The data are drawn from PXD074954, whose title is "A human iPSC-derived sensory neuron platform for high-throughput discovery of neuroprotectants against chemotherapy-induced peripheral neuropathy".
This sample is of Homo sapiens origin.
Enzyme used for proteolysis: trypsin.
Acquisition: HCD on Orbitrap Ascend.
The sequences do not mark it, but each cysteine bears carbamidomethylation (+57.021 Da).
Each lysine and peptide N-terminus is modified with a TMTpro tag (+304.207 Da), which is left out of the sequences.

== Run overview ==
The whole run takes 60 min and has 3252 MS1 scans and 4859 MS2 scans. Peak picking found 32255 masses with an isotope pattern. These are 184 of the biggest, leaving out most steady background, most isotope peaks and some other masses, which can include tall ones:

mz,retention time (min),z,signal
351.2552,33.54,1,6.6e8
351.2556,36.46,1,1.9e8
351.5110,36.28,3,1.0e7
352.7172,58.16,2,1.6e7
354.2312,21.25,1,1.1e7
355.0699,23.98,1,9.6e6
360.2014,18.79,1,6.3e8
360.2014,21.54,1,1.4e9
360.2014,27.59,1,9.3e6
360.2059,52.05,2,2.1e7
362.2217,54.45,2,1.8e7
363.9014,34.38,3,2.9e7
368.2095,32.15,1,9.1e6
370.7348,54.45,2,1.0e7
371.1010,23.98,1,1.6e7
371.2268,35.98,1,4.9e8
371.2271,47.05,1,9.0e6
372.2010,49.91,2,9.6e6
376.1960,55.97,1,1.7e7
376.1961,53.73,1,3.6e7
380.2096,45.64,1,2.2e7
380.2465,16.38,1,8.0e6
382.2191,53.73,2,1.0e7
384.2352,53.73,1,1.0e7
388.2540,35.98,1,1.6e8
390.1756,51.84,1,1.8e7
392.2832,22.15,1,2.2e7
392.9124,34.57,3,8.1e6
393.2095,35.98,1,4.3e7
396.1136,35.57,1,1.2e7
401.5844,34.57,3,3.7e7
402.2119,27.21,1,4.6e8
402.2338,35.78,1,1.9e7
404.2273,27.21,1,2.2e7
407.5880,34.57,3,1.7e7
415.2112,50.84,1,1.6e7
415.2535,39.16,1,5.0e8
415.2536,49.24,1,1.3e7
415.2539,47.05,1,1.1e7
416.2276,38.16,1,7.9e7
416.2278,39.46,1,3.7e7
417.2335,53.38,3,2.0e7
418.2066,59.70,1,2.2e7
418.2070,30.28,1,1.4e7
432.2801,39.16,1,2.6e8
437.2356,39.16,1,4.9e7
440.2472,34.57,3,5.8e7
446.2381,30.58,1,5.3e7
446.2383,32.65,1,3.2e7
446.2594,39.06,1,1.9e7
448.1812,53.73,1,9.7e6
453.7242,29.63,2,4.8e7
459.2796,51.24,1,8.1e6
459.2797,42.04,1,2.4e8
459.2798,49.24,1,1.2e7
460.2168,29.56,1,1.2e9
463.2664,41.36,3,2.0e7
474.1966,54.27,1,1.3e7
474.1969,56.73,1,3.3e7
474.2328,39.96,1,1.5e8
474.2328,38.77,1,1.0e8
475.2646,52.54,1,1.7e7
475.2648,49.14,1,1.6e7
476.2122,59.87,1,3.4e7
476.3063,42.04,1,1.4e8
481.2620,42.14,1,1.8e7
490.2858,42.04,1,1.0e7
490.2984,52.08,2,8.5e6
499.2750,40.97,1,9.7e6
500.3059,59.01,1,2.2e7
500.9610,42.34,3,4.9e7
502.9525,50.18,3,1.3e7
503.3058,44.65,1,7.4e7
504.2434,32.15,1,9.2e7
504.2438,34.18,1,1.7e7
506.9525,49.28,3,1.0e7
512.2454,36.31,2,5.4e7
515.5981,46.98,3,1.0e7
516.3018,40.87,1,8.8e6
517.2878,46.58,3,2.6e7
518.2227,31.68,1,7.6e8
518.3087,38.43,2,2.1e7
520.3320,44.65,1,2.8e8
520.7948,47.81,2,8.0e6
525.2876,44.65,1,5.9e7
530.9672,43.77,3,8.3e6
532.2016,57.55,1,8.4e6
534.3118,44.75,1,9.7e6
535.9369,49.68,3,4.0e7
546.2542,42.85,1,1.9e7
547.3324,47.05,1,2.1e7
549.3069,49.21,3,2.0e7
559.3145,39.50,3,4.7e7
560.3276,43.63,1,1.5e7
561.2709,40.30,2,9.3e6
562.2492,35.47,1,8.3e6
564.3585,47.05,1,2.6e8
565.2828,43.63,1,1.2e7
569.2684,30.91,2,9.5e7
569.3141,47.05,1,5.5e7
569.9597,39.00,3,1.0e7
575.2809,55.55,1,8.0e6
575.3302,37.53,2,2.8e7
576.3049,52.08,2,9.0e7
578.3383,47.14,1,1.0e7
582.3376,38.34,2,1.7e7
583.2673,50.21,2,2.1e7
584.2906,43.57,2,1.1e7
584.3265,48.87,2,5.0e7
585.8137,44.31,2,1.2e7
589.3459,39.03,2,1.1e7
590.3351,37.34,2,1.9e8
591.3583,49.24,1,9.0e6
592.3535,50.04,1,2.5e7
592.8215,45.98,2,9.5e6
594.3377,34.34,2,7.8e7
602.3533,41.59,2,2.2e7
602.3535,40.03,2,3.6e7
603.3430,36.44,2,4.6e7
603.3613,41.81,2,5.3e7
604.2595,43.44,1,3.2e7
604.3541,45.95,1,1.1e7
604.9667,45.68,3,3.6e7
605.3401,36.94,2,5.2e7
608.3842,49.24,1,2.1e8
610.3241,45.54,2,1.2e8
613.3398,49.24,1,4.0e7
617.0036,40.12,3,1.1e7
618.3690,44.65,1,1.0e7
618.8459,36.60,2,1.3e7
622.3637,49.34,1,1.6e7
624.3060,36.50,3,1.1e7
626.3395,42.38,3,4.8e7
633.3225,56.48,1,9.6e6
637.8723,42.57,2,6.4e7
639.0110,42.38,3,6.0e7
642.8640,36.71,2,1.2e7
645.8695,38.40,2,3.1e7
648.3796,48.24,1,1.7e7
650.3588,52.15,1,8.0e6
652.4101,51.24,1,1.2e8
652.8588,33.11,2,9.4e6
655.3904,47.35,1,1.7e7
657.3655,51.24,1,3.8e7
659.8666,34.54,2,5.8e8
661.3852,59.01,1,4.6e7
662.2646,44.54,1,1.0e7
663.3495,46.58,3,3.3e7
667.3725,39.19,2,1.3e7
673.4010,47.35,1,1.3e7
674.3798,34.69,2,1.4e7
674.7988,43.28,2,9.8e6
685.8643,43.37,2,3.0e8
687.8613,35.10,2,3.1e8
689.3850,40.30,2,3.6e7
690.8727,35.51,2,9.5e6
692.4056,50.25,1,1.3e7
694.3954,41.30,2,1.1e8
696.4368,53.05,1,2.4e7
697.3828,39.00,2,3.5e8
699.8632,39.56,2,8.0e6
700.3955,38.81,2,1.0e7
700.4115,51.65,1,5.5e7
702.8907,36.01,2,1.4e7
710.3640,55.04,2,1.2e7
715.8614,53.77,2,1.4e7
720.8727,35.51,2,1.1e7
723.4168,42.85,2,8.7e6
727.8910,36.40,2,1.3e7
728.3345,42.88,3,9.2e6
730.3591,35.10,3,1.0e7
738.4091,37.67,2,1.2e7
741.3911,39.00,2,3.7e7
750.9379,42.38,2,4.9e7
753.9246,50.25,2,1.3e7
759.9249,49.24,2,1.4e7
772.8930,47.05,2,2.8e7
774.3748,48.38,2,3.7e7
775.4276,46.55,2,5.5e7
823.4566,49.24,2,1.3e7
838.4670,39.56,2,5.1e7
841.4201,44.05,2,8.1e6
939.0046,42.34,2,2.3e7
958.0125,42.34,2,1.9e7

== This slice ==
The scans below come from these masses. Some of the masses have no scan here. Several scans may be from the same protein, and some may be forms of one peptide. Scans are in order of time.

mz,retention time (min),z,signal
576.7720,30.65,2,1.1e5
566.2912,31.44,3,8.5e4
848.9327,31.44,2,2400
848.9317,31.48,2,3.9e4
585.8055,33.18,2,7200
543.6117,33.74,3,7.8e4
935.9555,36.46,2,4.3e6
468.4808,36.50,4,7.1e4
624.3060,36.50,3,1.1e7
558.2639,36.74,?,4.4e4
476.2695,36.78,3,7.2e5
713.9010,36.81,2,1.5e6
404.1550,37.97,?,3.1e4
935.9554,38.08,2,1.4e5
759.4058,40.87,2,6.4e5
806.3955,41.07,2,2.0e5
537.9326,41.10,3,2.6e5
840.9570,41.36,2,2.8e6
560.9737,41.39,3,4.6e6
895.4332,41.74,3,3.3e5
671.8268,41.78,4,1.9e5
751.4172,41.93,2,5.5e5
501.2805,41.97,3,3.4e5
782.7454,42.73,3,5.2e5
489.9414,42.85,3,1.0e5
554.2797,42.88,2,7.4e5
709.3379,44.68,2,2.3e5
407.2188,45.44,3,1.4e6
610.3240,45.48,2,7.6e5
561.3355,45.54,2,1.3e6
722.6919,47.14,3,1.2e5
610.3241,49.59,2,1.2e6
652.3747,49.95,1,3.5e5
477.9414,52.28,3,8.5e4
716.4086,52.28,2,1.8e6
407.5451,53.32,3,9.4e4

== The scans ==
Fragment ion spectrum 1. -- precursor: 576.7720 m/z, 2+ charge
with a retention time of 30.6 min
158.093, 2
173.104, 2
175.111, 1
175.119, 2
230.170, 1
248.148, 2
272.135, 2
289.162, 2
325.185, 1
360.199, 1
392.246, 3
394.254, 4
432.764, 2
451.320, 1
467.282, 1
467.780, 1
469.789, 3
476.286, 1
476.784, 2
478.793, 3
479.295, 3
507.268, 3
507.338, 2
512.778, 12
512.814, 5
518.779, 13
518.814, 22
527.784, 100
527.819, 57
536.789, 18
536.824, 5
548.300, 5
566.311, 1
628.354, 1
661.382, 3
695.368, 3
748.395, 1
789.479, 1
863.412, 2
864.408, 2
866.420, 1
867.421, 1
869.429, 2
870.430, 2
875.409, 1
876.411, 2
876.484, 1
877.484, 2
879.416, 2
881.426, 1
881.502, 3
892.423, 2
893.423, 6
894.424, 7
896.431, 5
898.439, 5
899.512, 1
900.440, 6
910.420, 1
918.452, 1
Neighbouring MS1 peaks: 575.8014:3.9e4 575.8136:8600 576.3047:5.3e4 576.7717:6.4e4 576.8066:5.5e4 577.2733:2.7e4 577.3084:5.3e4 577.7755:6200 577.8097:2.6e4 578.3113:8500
Top candidate: SSS[+79.9663]FAGGR
ID confidence: low
Other contenders: SS[+79.9663]SFAGGR (very low)
Protein: Protein Shroom3 (SHROOM3, Q8TF72)
Ions assigned (best match): 158.09 y1-NH3 | 175.12 y1 | 272.14 y3-NH3 | 289.16 y3 | 360.20 y4 | 392.25 b1 | 507.27 y5 | 527.78 precursor-H3PO4++ | 548.30 b3-H3PO4 | 695.37 b4-H3PO4

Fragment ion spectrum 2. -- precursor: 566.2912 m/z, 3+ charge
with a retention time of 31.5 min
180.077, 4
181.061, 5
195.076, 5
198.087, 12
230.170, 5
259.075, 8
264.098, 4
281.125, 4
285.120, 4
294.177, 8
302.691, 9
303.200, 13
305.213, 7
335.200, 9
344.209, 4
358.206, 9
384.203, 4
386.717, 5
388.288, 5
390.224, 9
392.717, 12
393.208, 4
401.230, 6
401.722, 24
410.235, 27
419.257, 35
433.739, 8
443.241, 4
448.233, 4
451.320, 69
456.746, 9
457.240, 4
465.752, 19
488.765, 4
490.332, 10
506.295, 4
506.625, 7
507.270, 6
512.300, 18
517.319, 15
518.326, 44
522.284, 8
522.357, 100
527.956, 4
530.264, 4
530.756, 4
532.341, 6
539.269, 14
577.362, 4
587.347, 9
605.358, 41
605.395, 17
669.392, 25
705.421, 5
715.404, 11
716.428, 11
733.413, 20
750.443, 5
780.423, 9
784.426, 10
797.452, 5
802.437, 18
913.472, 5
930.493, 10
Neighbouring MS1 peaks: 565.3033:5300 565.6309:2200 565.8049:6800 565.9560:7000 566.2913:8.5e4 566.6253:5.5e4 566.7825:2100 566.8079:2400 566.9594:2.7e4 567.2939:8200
Top candidate: NVSQS[+79.9663]QM[+15.9949]AK
ID confidence: high
Other contenders: none close
Protein: Signal recognition particle subunit SRP54 (SRP54, P61011)
Ions assigned: 303.20 y3-CH4SO++ | 305.21 whole tag | 335.20 y3++ | 419.26 b1 | 433.74 y5-H3PO4++ | 451.32 y1 | 490.33 a2 | 518.33 b2 | 522.36 y2 | 577.36 a3 | 587.35 b3-H2O | 605.36 b3 | 605.40 y3-CH4SO | 669.39 y3 | 705.42 a4 | 715.40 b4-H2O | 733.41 b4 | 780.42 y4-NH3 | 797.45 y4 | 802.44 b5-H3PO4 | 930.49 b6-H3PO4

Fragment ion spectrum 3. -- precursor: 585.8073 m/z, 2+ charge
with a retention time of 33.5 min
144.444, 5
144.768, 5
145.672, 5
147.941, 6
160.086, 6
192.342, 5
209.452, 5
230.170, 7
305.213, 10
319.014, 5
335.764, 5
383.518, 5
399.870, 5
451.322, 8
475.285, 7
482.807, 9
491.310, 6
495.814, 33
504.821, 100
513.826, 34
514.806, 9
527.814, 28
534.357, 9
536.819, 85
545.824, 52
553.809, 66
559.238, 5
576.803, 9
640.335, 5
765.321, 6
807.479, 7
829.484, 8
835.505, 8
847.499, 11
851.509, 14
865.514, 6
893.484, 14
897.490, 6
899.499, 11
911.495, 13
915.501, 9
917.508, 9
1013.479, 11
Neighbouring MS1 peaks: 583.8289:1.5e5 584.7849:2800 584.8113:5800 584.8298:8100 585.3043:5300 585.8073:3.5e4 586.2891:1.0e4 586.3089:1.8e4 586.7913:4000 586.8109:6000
Top candidate: no reliable match

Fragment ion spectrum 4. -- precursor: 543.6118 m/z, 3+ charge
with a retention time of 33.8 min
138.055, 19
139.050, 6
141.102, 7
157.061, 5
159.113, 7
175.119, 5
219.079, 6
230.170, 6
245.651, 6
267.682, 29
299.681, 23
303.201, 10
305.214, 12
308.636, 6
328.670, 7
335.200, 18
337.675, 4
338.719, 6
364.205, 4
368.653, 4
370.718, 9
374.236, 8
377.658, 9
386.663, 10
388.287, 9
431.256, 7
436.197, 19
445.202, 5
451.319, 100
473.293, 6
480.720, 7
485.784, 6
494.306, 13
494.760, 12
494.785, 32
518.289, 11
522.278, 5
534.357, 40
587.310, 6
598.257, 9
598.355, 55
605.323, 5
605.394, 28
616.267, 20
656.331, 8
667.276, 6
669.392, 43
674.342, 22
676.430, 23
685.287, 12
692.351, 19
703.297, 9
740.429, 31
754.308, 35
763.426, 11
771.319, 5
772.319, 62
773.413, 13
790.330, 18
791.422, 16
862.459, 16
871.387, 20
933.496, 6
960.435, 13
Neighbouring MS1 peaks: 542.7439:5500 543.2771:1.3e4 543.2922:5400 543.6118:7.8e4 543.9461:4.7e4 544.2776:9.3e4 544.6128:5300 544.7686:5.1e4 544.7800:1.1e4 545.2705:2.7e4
Top candidate: S[+79.9663]GSSSVAAM[+15.9949]K
ID confidence: high
Other contenders: none close
Protein: Guanine nucleotide-binding protein G(I)/G(S)/G(O) subunit gamma-5 (GNG5, P63218)
Ions assigned: 219.08 int(AM[+15.9949]) | 267.68 y2-CH4SO++ | 299.68 y2++ | 303.20 y3-CH4SO++ | 305.21 whole tag | 335.20 y3++ | 338.72 y4-CH4SO++ | 370.72 y4++ | 431.26 b2-H3PO4 | 451.32 y1 | 518.29 b3-H3PO4 | 522.28 precursor-CH4SO+++ | 534.36 y2-CH4SO | 598.26 b3-H2O | 598.36 y2 | 605.32 b4-H3PO4 | 605.39 y3-CH4SO | 616.27 b3 | 669.39 y3 | 676.43 y4-CH4SO | 685.29 b4-H2O | 692.35 b5-H3PO4 | 703.30 b4 | 740.43 y4 | 772.32 b5-H2O | 790.33 b5 | 791.42 b6-H3PO4 | 862.46 b7-H3PO4 | 871.39 b6-H2O | 933.50 b8-H3PO4 | 960.44 b7

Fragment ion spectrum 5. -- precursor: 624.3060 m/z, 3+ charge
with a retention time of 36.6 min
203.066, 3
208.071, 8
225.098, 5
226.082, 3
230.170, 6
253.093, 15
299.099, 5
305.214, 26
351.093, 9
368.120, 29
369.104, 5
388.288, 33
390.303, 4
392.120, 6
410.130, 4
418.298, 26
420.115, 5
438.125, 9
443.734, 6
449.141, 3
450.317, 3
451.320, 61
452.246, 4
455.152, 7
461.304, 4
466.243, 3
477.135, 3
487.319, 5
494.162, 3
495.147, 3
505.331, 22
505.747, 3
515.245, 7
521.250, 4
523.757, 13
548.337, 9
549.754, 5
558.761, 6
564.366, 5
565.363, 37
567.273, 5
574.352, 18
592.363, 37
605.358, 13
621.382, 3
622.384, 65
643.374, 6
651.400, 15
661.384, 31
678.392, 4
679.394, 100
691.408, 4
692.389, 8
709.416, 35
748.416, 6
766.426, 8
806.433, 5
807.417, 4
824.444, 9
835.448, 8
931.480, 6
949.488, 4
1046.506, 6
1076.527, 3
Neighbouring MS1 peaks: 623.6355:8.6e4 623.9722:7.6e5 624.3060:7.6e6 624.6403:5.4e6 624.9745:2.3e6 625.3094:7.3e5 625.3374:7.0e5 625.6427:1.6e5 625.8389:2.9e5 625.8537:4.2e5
Top candidate: LSSSSS[+79.9663]NDSGNK
ID confidence: fairly high
Other contenders: none close
Protein: Neuroblast differentiation-associated protein AHNAK (AHNAK, Q09666)
Ions assigned: 203.07 int(DS) | 305.21 whole tag | 390.30 a1 | 418.30 b1 | 451.32 y1 | 487.32 b2-H2O | 505.33 b2 | 548.34 y2-NH3 | 564.37 a3 | 565.36 y2 | 574.35 b3-H2O | 592.36 b3 | 605.36 y3-NH3 | 622.38 y3 | 651.40 a4 | 661.38 b4-H2O | 679.39 b4 | 691.41 y4-H2O | 692.39 y4-NH3 | 709.42 y4 | 748.42 b5-H2O | 766.43 b5 | 806.43 y5-H2O | 807.42 y5-NH3 | 824.44 y5 | 835.45 b6-H3PO4 | 949.49 b7-H3PO4

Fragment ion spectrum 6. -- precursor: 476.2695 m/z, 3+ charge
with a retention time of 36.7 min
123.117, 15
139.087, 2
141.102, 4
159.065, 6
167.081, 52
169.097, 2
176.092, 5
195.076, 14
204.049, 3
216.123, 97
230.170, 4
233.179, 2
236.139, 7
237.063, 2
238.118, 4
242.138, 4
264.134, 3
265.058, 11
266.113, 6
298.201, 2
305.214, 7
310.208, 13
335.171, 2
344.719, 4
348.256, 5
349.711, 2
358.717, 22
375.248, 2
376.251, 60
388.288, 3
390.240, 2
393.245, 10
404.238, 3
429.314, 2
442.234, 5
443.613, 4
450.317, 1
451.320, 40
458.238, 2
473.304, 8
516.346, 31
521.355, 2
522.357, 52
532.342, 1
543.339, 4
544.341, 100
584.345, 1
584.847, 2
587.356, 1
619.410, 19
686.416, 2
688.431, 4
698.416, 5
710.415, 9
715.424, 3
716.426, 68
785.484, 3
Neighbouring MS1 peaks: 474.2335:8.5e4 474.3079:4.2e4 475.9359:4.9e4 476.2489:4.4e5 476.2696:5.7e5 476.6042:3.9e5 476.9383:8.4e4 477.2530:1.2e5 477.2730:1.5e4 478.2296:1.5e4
Top candidate: APAPS[+79.9663]PAK
ID confidence: high
Other contenders: none close
Protein: Paralemmin-1 (PALM, O75781)
Ions assigned: 141.10 int(PA-CO) | 169.10 int(PA) | 237.06 int(PS[+79.9663]-CO) | 265.06 int(PS[+79.9663]) | 305.21 whole tag | 310.21 y3++ | 344.72 y4-H3PO4++ | 348.26 a1 | 376.25 b1 | 393.25 y5-H3PO4++ | 442.23 y5++ | 443.61 precursor-H3PO4+++ | 451.32 y1 | 473.30 b2 | 516.35 a3 | 522.36 y2 | 544.34 b3 | 619.41 y3 | 688.43 y4-H3PO4 | 710.42 b5-H3PO4 | 785.48 y5-H3PO4

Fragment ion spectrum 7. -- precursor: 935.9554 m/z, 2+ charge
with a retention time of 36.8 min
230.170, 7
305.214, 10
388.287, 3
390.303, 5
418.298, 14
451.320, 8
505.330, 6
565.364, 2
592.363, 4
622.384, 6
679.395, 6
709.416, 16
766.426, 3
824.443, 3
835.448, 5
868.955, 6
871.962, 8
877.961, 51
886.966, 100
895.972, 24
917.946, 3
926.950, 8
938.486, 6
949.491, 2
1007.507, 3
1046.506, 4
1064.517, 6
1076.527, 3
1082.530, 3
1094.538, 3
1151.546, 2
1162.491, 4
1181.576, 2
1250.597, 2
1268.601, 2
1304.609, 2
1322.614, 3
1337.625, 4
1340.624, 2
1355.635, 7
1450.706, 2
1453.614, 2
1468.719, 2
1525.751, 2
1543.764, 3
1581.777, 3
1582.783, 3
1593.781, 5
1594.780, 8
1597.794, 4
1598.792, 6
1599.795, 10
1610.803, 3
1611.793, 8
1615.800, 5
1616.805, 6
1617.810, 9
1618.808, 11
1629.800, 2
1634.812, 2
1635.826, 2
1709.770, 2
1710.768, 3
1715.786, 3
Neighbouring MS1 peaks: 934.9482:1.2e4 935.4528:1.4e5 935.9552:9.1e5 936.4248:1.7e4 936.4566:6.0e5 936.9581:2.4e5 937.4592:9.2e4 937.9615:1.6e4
The same neutral mass as scan 5, at another charge and at about the same time. Shared peaks include that scan's b3, b4, b5, y1, y2, y3, y4 and y5.
Top candidate: LSSSSS[+79.9663]NDSGNK
ID confidence: high
Other contenders: none close
Protein: Neuroblast differentiation-associated protein AHNAK (AHNAK, Q09666)
Ions assigned: 305.21 whole tag | 390.30 a1 | 418.30 b1 | 451.32 y1 | 505.33 b2 | 565.36 y2 | 592.36 b3 | 622.38 y3 | 679.40 b4 | 709.42 y4 | 766.43 b5 | 824.44 y5 | 835.45 b6-H3PO4 | 886.97 precursor-H3PO4++ | 926.95 precursor-H2O++ | 938.49 y6 | 949.49 b7-H3PO4 | 1007.51 y7-H3PO4 | 1064.52 b8-H3PO4 | 1094.54 y8-H3PO4 | 1151.55 b9-H3PO4 | 1162.49 b8 | 1181.58 y9-H3PO4 | 1268.60 y10-H3PO4 | 1322.61 b11-H3PO4 | 1355.64 y11-H3PO4 | 1453.61 y11

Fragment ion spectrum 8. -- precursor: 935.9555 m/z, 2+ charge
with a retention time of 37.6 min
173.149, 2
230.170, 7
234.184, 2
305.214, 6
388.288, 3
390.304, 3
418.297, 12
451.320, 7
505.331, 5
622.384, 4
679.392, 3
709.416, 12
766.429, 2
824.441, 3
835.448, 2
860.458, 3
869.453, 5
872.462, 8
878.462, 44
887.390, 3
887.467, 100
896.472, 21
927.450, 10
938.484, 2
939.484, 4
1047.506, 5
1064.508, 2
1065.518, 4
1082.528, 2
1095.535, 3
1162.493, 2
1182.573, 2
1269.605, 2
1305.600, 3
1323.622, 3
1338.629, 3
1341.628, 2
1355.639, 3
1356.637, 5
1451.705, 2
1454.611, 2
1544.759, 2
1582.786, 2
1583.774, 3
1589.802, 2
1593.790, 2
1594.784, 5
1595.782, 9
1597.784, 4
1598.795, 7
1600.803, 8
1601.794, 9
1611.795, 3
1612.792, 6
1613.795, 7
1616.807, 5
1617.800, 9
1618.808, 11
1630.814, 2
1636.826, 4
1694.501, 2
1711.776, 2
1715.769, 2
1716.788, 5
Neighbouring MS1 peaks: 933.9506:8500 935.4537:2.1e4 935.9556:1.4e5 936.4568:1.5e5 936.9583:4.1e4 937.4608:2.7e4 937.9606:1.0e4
The same precursor as scan 7. Recurring here: that scan's b4, b5, b8, y1, y3, y4, y5 and y6.
Top candidate: LSSSSS[+79.9663]NDSGNK
ID confidence: fairly high
Other contenders: LSSSS[+79.9663]SNDSGNK (very low)
Protein: Neuroblast differentiation-associated protein AHNAK (AHNAK, Q09666)
Ions assigned (best match): 305.21 whole tag | 390.30 a1 | 418.30 b1 | 451.32 y1 | 505.33 b2 | 622.38 y3 | 679.39 b4 | 709.42 y4 | 766.43 b5 | 824.44 y5 | 835.45 b6-H3PO4 | 927.45 precursor-NH3++ | 938.48 y6 | 1064.51 b8-H3PO4 | 1162.49 b8 | 1355.64 y11-H3PO4

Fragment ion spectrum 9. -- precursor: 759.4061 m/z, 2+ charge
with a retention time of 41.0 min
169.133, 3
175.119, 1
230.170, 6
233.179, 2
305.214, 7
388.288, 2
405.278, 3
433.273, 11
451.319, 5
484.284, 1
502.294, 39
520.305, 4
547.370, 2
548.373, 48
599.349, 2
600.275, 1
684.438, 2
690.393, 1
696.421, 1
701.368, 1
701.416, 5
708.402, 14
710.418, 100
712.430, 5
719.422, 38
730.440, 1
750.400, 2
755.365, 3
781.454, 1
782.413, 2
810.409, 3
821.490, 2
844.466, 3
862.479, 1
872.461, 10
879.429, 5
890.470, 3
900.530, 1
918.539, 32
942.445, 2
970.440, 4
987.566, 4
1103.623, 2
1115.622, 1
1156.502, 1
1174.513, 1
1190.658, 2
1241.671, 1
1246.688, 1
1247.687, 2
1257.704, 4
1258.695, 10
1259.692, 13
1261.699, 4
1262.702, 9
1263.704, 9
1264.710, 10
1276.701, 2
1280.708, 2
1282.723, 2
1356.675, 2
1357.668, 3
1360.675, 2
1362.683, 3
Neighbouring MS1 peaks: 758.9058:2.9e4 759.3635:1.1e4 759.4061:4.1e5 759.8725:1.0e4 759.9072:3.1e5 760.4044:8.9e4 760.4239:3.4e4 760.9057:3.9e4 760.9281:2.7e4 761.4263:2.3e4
Top candidate: QS[+79.9663]PLCPK
ID confidence: high
Other contenders: none close
Protein: Zinc finger protein 2 (ZNF2, Q9BSG1)
Ions assigned: 305.21 whole tag | 405.28 a1 | 433.27 b1 | 451.32 y1 | 502.29 b2-H3PO4 | 548.37 y2 | 599.35 b3-H3PO4 | 600.28 b2 | 690.39 y3-H2O | 708.40 y3 | 710.42 precursor-H3PO4++ | 712.43 b4-H3PO4 | 750.40 precursor-H2O++ | 782.41 a4 | 810.41 b4 | 821.49 y4 | 872.46 b5-H3PO4 | 918.54 y5 | 942.45 a5 | 970.44 b5 | 987.57 y6-H3PO4

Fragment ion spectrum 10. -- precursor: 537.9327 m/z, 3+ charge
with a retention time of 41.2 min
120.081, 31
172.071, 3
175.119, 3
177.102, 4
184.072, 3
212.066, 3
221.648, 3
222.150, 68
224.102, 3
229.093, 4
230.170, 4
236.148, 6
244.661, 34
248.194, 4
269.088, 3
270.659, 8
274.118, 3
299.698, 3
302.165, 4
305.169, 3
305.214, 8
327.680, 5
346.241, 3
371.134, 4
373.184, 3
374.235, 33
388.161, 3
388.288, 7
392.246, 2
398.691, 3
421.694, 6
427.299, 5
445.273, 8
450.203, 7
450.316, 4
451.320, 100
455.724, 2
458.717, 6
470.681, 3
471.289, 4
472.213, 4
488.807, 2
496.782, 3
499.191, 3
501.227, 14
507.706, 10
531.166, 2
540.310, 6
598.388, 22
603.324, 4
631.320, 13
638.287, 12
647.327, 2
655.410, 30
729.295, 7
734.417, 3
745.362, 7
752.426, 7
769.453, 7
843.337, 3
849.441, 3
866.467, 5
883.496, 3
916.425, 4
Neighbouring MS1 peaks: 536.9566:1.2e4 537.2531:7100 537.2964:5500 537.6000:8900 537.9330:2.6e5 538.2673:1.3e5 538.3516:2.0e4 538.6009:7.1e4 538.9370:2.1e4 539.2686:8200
Top candidate: S[+79.9663]PCNNGFK
ID confidence: high
Other contenders: none close
Protein: ORC ubiquitin ligase 1 (OBI1, Q5W0B1)
Ions assigned: 120.08 immonium F | 172.07 int(NG) | 229.09 int(NN) | 299.70 y2++ | 305.21 whole tag | 451.32 y1 | 471.29 b2-H3PO4 | 472.21 b1 | 598.39 y2 | 631.32 b3-H3PO4 | 655.41 y3 | 729.30 b3 | 745.36 b4-H3PO4 | 752.43 y4-NH3 | 769.45 y4 | 843.34 b4 | 866.47 y5-NH3 | 883.50 y5 | 916.43 b6-H3PO4

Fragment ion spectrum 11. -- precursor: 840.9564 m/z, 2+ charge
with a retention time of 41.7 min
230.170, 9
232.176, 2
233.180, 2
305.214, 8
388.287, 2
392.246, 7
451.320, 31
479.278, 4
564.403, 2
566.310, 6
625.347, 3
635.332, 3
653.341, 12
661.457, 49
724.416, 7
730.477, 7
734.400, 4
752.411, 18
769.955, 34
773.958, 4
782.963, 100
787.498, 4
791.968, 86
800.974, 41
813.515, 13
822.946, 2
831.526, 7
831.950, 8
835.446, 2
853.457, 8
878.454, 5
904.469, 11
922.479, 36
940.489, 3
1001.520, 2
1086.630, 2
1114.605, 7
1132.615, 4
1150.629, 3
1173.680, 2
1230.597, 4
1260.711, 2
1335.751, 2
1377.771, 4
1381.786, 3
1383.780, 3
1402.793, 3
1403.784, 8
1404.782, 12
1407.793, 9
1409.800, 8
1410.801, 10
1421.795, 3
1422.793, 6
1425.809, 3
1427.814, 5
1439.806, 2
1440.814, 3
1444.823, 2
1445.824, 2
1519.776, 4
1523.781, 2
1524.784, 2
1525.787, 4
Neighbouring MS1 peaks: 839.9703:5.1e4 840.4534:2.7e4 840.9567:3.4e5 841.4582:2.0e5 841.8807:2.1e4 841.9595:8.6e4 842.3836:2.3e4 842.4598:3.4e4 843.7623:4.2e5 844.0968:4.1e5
Top candidate: SSSSVTS[+79.9663]PIK
ID confidence: high
Other contenders: none close
Protein: Cyclin-T2 (CCNT2, O60583)
Ions assigned: 305.21 whole tag | 392.25 b1 | 451.32 y1 | 479.28 b2 | 564.40 y2 | 566.31 b3 | 625.35 a4 | 635.33 b4-H2O | 653.34 b4 | 661.46 y3 | 724.42 a5 | 730.48 y4-H3PO4 | 734.40 b5-H2O | 752.41 b5 | 791.97 precursor-H3PO4++ | 831.53 y5-H3PO4 | 831.95 precursor-H2O++ | 835.45 b6-H2O | 853.46 b6 | 922.48 b7-H3PO4 | 1132.62 b9-H3PO4 | 1230.60 b9

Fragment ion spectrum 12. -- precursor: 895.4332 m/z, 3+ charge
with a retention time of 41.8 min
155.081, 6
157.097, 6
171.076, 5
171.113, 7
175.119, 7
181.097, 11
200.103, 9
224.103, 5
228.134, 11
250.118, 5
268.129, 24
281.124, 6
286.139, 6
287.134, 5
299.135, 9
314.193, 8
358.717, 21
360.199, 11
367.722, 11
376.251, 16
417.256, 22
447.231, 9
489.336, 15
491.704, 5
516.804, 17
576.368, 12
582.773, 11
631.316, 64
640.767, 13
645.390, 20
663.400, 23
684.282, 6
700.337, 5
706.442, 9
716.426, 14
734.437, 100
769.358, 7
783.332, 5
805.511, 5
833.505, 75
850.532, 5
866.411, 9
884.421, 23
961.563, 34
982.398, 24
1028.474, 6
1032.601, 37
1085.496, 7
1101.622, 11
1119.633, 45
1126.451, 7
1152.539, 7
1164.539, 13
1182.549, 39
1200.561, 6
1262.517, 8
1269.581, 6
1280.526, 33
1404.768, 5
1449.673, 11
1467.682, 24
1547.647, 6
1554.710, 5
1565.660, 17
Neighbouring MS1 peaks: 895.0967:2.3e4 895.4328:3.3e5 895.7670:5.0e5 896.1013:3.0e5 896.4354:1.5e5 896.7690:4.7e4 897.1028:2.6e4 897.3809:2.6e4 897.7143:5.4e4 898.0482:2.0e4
Top candidate: ALSSAVQASPTSPGGSPSS[+79.9663]PSSGQR
ID confidence: high
Other contenders: none close
Protein: Histone-lysine N-methyltransferase 2A (KMT2A, Q03164)
Ions assigned: 155.08 int(PG) | 171.11 int(AV) | 175.12 y1 | 200.10 int(QA) | 228.13 int(VQ) | 268.13 int(SPT-H2O) | 286.14 int(SPT) | 287.13 int(QAS) | 299.14 int(SPGG) | 360.20 y3 | 376.25 b1 | 447.23 y4 | 489.34 b2 | 491.70 y9++ | 576.37 b3 | 631.32 y6 | 640.77 y13++ | 645.39 b4-H2O | 663.40 b4 | 684.28 y14++ | 700.34 y7-H3PO4 | 706.44 a5 | 716.43 b5-H2O | 734.44 b5 | 783.33 y16++ | 805.51 a6 | 833.51 b6 | 884.42 y9-H3PO4 | 961.56 b7 | 982.40 y9 | 1028.47 y11-H3PO4 | 1032.60 b8 | 1085.50 y12-H3PO4 | 1101.62 b9-H2O | 1119.63 b9 | 1126.45 y11 | 1182.55 y13-H3PO4 | 1262.52 y13-H2O | 1269.58 y14-H3PO4 | 1280.53 y13 | 1404.77 b12 | 1467.68 y16-H3PO4 | 1547.65 y16-H2O | 1554.71 y17-H3PO4 | 1565.66 y16

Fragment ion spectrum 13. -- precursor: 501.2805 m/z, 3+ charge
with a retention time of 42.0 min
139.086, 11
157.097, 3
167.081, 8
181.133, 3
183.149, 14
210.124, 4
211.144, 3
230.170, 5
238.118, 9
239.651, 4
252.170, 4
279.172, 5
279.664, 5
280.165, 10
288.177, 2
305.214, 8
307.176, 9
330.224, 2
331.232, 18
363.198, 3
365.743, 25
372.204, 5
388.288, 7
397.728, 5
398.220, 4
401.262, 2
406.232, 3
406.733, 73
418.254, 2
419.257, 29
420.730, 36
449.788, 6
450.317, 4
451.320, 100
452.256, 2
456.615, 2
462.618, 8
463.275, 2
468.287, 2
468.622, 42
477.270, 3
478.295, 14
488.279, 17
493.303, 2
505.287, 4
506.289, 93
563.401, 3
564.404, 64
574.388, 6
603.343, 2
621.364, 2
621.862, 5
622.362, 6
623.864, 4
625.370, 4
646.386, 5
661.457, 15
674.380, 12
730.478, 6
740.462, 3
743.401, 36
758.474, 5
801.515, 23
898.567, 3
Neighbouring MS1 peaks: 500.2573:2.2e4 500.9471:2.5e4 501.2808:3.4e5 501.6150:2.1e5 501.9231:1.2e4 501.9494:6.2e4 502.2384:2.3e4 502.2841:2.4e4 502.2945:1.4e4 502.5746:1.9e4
Top candidate: NSPAS[+79.9663]PLK
ID confidence: high
Other contenders: none close
Protein: A-kinase anchor protein 10, mitochondrial (AKAP10, O43572)
Ions assigned: 183.15 int(PL-CO) | 211.14 int(PL) | 305.21 whole tag | 331.23 y3++ | 365.74 y4-H3PO4++ | 401.26 y5-H3PO4++ | 419.26 b1 | 449.79 y6-H3PO4++ | 451.32 y1 | 468.62 precursor-H3PO4+++ | 478.30 a2 | 488.28 b2-H2O | 493.30 y7-H3PO4++ | 506.29 b2 | 564.40 y2 | 603.34 b3 | 646.39 a4 | 661.46 y3 | 674.38 b4 | 730.48 y4-H3PO4 | 743.40 b5-H3PO4 | 801.52 y5-H3PO4 | 898.57 y6-H3PO4

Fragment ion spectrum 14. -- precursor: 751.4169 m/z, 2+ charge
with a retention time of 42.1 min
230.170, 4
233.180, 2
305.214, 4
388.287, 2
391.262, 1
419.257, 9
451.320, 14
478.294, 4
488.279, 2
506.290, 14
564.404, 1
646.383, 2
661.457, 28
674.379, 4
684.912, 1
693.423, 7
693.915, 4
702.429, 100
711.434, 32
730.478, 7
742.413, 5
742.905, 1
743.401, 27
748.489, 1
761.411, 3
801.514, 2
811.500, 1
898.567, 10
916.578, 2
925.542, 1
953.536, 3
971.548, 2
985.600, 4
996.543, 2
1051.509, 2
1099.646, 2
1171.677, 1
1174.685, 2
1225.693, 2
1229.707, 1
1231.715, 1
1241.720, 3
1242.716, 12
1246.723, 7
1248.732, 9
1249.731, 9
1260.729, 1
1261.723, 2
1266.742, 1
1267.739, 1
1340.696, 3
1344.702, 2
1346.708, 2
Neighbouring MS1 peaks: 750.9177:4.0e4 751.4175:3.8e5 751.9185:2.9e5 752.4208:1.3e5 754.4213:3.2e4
The same neutral mass as scan 13, at another charge and at about the same time. Shared peaks include that scan's b1, b2, b4, y1, y2 and y3.
Top candidate: NSPAS[+79.9663]PLK
ID confidence: high
Other contenders: none close
Protein: A-kinase anchor protein 10, mitochondrial (AKAP10, O43572)
Ions assigned: 305.21 whole tag | 391.26 a1 | 419.26 b1 | 451.32 y1 | 478.29 a2 | 488.28 b2-H2O | 506.29 b2 | 564.40 y2 | 646.38 a4 | 661.46 y3 | 674.38 b4 | 702.43 precursor-H3PO4++ | 730.48 y4-H3PO4 | 742.41 precursor-H2O++ | 742.91 precursor-NH3++ | 743.40 b5-H3PO4 | 801.51 y5-H3PO4 | 898.57 y6-H3PO4 | 953.54 b7-H3PO4 | 985.60 y7-H3PO4 | 996.54 y6 | 1051.51 b7

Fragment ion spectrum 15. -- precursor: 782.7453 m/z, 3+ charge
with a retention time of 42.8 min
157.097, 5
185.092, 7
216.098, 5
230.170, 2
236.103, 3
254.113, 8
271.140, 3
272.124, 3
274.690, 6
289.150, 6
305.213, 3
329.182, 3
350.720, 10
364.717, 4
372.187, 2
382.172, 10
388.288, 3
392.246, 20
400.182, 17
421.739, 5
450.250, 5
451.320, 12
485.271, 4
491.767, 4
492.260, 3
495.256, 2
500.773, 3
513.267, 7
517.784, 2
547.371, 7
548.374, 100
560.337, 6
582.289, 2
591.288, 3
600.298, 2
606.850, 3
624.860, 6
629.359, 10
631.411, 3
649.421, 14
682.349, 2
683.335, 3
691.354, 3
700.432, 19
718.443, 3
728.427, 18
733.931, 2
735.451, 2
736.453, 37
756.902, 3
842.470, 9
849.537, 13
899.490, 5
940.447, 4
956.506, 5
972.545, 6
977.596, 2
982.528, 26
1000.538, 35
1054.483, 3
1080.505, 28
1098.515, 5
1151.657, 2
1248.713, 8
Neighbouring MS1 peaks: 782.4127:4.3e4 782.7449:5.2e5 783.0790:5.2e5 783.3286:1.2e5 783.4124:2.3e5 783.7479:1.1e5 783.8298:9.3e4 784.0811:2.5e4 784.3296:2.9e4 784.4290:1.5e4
Top candidate: SPAS[+79.9663]VNGTPSSQLSTPK
ID confidence: high
Other contenders: none close
Protein: Serine/threonine-protein kinase DCLK2 (DCLK2, Q8N568)
Ions assigned: 157.10 int(PS-CO) | 185.09 int(PS) | 216.10 int(SQ) | 254.11 int(PSS-H2O) | 271.14 int(VNG) | 272.12 int(PSS) | 274.69 y2++ | 305.21 whole tag | 329.18 int(SQL) | 372.19 int(VNGT) | 392.25 b1 | 400.18 int(PSSQ) | 451.32 y1 | 513.27 int(PSSQL) | 548.37 y2 | 560.34 b3 | 600.30 int(PSSQLS) | 624.86 y9++ | 629.36 b4-H3PO4 | 631.41 y3-H2O | 649.42 y3 | 718.44 y4-H2O | 728.43 b5-H3PO4 | 736.45 y4 | 842.47 b6-H3PO4 | 849.54 y5 | 899.49 b7-H3PO4 | 940.45 b6 | 977.60 y6 | 1000.54 b8-H3PO4 | 1080.51 b8-H2O | 1098.52 b8 | 1151.66 y8 | 1248.71 y9

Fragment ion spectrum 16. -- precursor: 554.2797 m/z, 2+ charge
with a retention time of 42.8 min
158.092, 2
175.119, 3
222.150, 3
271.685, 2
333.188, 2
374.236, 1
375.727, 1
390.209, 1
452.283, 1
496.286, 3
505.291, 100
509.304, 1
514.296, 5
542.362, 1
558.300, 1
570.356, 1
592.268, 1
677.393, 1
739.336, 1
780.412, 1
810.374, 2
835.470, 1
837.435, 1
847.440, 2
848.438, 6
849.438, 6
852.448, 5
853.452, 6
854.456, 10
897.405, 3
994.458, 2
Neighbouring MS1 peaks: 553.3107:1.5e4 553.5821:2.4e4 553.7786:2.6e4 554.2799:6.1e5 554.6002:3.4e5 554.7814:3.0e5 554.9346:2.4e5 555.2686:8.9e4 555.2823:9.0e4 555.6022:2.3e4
Top candidate: not identified

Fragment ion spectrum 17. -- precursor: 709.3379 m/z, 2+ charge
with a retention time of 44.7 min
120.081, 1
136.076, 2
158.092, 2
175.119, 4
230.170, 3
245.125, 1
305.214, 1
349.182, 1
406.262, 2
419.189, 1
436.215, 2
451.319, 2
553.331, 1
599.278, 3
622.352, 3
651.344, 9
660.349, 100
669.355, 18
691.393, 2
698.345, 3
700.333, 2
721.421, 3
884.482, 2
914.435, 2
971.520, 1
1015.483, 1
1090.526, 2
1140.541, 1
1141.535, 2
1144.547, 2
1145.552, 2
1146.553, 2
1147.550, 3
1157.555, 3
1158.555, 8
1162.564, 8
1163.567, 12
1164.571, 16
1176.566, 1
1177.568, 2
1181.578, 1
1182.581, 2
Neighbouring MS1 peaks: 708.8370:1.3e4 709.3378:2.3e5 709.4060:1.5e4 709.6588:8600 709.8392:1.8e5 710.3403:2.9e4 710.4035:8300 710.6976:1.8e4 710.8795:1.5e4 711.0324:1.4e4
Top candidate: TFS[+79.9663]VYSSSR
ID confidence: high
Other contenders: none close
Protein: Vacuolar protein sorting-associated protein 51 homolog (VPS51, Q9UID3)
Ions assigned: 120.08 immonium F | 136.08 immonium Y | 158.09 y1-NH3 | 175.12 y1 | 245.13 y2-NH3 | 305.21 whole tag | 349.18 y3 | 406.26 b1 | 419.19 y4-NH3 | 436.22 y4 | 553.33 b2 | 599.28 y5 | 622.35 b3-H3PO4 | 660.35 precursor-H3PO4++ | 698.35 y6 | 700.33 precursor-H2O++ | 721.42 b4-H3PO4 | 884.48 b5-H3PO4 | 914.44 y8-H3PO4 | 971.52 b6-H3PO4

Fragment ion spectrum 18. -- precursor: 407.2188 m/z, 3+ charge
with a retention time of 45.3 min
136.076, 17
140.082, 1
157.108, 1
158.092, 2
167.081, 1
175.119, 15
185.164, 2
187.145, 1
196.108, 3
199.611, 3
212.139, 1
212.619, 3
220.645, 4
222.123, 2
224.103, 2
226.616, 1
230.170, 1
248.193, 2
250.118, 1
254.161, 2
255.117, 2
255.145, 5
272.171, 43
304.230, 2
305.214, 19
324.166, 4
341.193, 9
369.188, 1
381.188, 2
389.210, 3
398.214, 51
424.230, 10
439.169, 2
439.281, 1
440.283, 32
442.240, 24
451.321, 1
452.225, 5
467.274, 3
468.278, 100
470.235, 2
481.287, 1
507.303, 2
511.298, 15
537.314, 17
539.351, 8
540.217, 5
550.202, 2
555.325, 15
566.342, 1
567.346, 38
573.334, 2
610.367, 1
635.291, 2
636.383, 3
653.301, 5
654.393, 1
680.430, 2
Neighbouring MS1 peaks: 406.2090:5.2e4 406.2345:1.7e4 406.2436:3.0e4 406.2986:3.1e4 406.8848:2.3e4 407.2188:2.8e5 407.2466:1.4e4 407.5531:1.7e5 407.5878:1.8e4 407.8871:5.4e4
Top candidate: YVLTS[+79.9663]PR
ID confidence: high
Other contenders: none close
Protein: Coiled-coil domain-containing protein 177 (CCDC177, Q9NQR7)
Ions assigned: 136.08 immonium Y | 157.11 y1-H2O | 158.09 y1-NH3 | 175.12 y1 | 254.16 y2-H2O | 255.15 y2-NH3 | 272.17 y2 | 305.21 whole tag | 341.19 y3-H3PO4 | 439.17 y3 | 440.28 a1 | 442.24 y4-H3PO4 | 468.28 b1 | 539.35 a2 | 540.22 y4 | 555.33 y5-H3PO4 | 567.35 b2 | 635.29 y5-H2O | 653.30 y5 | 654.39 y6-H3PO4 | 680.43 b3

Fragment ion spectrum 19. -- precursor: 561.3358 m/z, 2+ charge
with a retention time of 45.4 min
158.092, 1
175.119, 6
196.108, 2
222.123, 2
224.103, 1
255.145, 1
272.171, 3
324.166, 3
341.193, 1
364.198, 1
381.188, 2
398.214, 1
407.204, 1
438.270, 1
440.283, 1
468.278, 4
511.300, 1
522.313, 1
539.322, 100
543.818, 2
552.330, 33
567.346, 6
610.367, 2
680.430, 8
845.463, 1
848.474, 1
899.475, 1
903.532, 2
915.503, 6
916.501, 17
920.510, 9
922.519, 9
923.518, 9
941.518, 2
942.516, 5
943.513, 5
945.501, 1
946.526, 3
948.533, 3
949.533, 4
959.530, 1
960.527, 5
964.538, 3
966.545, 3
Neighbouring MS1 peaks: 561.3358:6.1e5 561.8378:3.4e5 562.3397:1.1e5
Against scan 18, the neutral mass is about 97.98 Da lighter. The peaks in common include that scan's b1, b2, b3, y1 and y2. Moved by the same mass: scan 18's y3 to 341.19.
Top candidate: YVLTS[-18.0106]PR
ID confidence: fairly high
Other contenders: none close
Protein: Coiled-coil domain-containing protein 177 (CCDC177, Q9NQR7)
Ions assigned: 158.09 y1-NH3 | 175.12 y1 | 255.15 y2-NH3 | 272.17 y2 | 324.17 y3-NH3 | 341.19 y3 | 440.28 a1 | 468.28 b1 | 552.33 precursor-H2O++ | 567.35 b2 | 680.43 b3

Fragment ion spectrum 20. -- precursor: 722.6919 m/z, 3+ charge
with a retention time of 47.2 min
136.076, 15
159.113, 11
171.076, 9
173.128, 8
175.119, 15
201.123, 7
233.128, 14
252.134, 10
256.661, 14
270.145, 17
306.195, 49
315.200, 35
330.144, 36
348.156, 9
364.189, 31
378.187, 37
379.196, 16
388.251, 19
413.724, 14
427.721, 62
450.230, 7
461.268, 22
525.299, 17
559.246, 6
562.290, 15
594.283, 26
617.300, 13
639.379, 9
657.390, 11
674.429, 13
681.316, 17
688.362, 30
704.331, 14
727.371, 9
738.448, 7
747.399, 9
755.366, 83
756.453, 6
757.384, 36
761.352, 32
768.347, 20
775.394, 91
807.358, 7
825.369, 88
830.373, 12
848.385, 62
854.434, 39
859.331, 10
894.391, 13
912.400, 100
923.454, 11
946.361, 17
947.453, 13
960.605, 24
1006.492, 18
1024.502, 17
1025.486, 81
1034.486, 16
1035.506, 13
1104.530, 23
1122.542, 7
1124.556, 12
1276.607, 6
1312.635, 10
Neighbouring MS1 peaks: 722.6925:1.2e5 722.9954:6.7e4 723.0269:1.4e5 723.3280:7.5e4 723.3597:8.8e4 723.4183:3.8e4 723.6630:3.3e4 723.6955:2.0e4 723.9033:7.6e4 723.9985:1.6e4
Top candidate: SS[+79.9663]PVVSTVLSGSSGSSSTR
ID confidence: medium
Other contenders: S[+79.9663]SPVVSTVLSGSSGSSSTR (very low)
Protein: Protein transport protein Sec24B (SEC24B, O95487)
Ions assigned (best match): 175.12 y1 | 450.23 y4 | 461.27 b2-H3PO4 | 559.25 b2 | 594.28 y6 | 657.39 b4-H3PO4 | 681.32 y7 | 727.37 a4 | 755.37 b4 | 756.45 b5-H3PO4 | 768.35 y8 | 807.36 y9-H2O | 825.37 y9 | 854.43 b5 | 894.39 y10-H2O | 912.40 y10 | 923.45 b6-H2O | 1024.50 b7-H2O | 1025.49 y11 | 1124.56 y12 | 1312.64 y14

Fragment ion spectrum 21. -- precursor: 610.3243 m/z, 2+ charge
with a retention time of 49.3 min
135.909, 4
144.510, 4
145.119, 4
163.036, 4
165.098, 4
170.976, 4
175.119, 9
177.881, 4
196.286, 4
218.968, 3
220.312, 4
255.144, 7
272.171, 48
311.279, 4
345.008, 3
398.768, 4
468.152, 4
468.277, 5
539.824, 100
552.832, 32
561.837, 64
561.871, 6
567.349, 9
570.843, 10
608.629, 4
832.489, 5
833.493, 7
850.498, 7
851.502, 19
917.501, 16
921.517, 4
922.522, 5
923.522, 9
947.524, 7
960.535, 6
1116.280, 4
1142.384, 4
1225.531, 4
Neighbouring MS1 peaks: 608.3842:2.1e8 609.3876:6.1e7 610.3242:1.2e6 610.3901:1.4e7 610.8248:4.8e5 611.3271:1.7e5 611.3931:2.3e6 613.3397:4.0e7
Same neutral mass as scan 18, in a different charge state, but 4 min later. The peaks in common include that scan's b1, b2, y1 and y2.
Top candidate: YVLTS[+79.9663]PR
ID confidence: fairly high
Other contenders: none close
Protein: Coiled-coil domain-containing protein 177 (CCDC177, Q9NQR7)
Ions assigned: 175.12 y1 | 255.14 y2-NH3 | 272.17 y2 | 468.28 b1 | 567.35 b2 | 850.50 b5-H3PO4

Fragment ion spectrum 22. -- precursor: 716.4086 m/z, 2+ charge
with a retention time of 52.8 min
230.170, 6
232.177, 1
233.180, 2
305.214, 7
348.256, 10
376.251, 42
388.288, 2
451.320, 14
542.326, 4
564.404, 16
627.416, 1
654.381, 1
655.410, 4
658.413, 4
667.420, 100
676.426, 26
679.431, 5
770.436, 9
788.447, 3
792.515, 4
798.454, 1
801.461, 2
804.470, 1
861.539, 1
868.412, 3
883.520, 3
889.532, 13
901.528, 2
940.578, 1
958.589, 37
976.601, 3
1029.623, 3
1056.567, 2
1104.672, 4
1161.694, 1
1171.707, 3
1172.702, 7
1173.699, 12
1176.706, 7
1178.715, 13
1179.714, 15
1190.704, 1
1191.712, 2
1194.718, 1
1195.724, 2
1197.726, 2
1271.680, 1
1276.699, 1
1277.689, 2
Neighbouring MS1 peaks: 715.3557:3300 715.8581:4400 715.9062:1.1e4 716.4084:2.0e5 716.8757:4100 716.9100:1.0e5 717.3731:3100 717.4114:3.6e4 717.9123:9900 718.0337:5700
Top candidate: APS[+79.9663]LDIK
ID confidence: high
Other contenders: none close
Protein: Neuroblast differentiation-associated protein AHNAK (AHNAK, Q09666)
Ions assigned: 305.21 whole tag | 348.26 a1 | 376.25 b1 | 451.32 y1 | 542.33 b3-H3PO4 | 564.40 y2 | 655.41 b4-H3PO4 | 667.42 precursor-H3PO4++ | 679.43 y3 | 770.44 b5-H3PO4 | 792.52 y4 | 861.54 y5-H3PO4 | 868.41 b5 | 883.52 b6-H3PO4 | 958.59 y6-H3PO4 | 1056.57 y6

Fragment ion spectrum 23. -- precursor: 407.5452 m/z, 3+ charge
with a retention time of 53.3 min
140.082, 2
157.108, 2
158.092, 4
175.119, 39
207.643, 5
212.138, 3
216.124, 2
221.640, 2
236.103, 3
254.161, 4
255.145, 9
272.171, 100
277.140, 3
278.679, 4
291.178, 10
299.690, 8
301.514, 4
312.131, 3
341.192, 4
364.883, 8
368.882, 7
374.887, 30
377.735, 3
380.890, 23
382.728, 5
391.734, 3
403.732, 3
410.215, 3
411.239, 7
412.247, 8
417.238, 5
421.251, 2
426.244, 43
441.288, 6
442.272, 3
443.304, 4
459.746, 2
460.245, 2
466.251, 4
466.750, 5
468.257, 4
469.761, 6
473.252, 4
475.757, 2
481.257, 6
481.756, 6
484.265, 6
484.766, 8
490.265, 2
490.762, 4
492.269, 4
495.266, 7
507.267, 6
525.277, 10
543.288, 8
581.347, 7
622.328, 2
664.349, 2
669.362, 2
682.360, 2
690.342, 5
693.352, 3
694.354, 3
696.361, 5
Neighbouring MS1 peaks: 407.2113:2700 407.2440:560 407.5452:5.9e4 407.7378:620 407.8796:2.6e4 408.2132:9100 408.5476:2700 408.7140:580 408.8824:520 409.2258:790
Top candidate: HRPSS[+79.9663]PR
ID confidence: fairly high
Other contenders: none close
Protein: Ubiquitin carboxyl-terminal hydrolase 42 (USP42, Q9H9J4)
Ions assigned: 157.11 y1-H2O | 158.09 y1-NH3 | 175.12 y1 | 221.64 b1++ | 254.16 y2-H2O | 255.15 y2-NH3 | 272.17 y2 | 291.18 b2-NH3++ | 299.69 b2++ | 312.13 y5++ | 341.19 y3-H3PO4 | 374.89 precursor-H3PO4+++ | 382.73 b4-H2O++ | 391.73 b4++ | 426.24 b5-H3PO4++ | 442.27 b1 | 525.28 y5-H3PO4 | 581.35 b2-NH3

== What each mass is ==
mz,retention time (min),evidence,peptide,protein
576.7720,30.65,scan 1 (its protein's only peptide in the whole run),SSS[+79.9663]FAGGR (site uncertain),SHROOM3 (rests on one peptide)
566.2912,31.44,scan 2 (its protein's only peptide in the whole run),NVSQS[+79.9663]QM[+15.9949]AK,SRP54 (rests on one peptide)
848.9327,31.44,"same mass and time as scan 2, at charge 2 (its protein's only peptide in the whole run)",NVSQS[+79.9663]QM[+15.9949]AK,SRP54 (rests on one peptide)
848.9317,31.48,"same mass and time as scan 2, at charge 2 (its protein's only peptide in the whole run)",NVSQS[+79.9663]QM[+15.9949]AK,SRP54 (rests on one peptide)
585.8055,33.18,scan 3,unknown,-
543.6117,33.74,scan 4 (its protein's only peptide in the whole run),S[+79.9663]GSSSVAAM[+15.9949]K,GNG5 (rests on one peptide)
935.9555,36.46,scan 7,LSSSSS[+79.9663]NDSGNK,AHNAK
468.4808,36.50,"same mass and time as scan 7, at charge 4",LSSSSS[+79.9663]NDSGNK,AHNAK
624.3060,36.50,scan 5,LSSSSS[+79.9663]NDSGNK,AHNAK
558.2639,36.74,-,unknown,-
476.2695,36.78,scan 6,APAPS[+79.9663]PAK,PALM
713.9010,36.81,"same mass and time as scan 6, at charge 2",APAPS[+79.9663]PAK,PALM
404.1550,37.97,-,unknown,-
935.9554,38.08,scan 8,LSSSSS[+79.9663]NDSGNK (site uncertain),AHNAK
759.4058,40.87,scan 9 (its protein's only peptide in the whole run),QS[+79.9663]PLCPK,ZNF2 (rests on one peptide)
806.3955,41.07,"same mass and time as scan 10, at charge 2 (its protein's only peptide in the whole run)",S[+79.9663]PCNNGFK,OBI1 (rests on one peptide)
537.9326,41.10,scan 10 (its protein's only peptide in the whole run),S[+79.9663]PCNNGFK,OBI1 (rests on one peptide)
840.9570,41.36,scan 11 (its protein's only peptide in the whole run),SSSSVTS[+79.9663]PIK,CCNT2 (rests on one peptide)
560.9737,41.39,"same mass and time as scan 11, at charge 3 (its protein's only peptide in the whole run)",SSSSVTS[+79.9663]PIK,CCNT2 (rests on one peptide)
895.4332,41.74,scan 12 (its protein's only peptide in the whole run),ALSSAVQASPTSPGGSPSS[+79.9663]PSSGQR,KMT2A (rests on one peptide)
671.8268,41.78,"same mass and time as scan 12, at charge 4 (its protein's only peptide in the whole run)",ALSSAVQASPTSPGGSPSS[+79.9663]PSSGQR,KMT2A (rests on one peptide)
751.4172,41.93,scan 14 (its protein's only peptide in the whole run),NSPAS[+79.9663]PLK,AKAP10 (rests on one peptide)
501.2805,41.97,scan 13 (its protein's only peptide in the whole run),NSPAS[+79.9663]PLK,AKAP10 (rests on one peptide)
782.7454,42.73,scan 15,SPAS[+79.9663]VNGTPSSQLSTPK,DCLK2
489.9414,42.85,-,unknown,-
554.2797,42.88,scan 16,unknown,-
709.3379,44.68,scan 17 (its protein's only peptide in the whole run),TFS[+79.9663]VYSSSR,VPS51 (rests on one peptide)
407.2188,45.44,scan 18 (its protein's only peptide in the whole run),YVLTS[+79.9663]PR,CCDC177 (rests on one peptide)
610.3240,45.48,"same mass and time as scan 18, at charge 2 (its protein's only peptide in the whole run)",YVLTS[+79.9663]PR,CCDC177 (rests on one peptide)
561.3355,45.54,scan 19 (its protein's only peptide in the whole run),YVLTS[-18.0106]PR,CCDC177 (rests on one peptide)
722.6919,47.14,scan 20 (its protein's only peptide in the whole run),SS[+79.9663]PVVSTVLSGSSGSSSTR (site uncertain),SEC24B (rests on one peptide)
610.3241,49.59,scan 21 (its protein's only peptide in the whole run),YVLTS[+79.9663]PR,CCDC177 (rests on one peptide)
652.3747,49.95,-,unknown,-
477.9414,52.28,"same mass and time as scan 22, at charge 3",APS[+79.9663]LDIK,AHNAK
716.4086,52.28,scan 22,APS[+79.9663]LDIK,AHNAK
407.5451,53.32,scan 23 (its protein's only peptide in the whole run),HRPSS[+79.9663]PR,USP42 (rests on one peptide)

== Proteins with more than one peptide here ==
- Scans 5, 7, 8 and 22: 2 peptides of Neuroblast differentiation-associated protein AHNAK (AHNAK, Q09666). These scans cover residues 3324-3330 and 5862-5873 of its 5890 residues.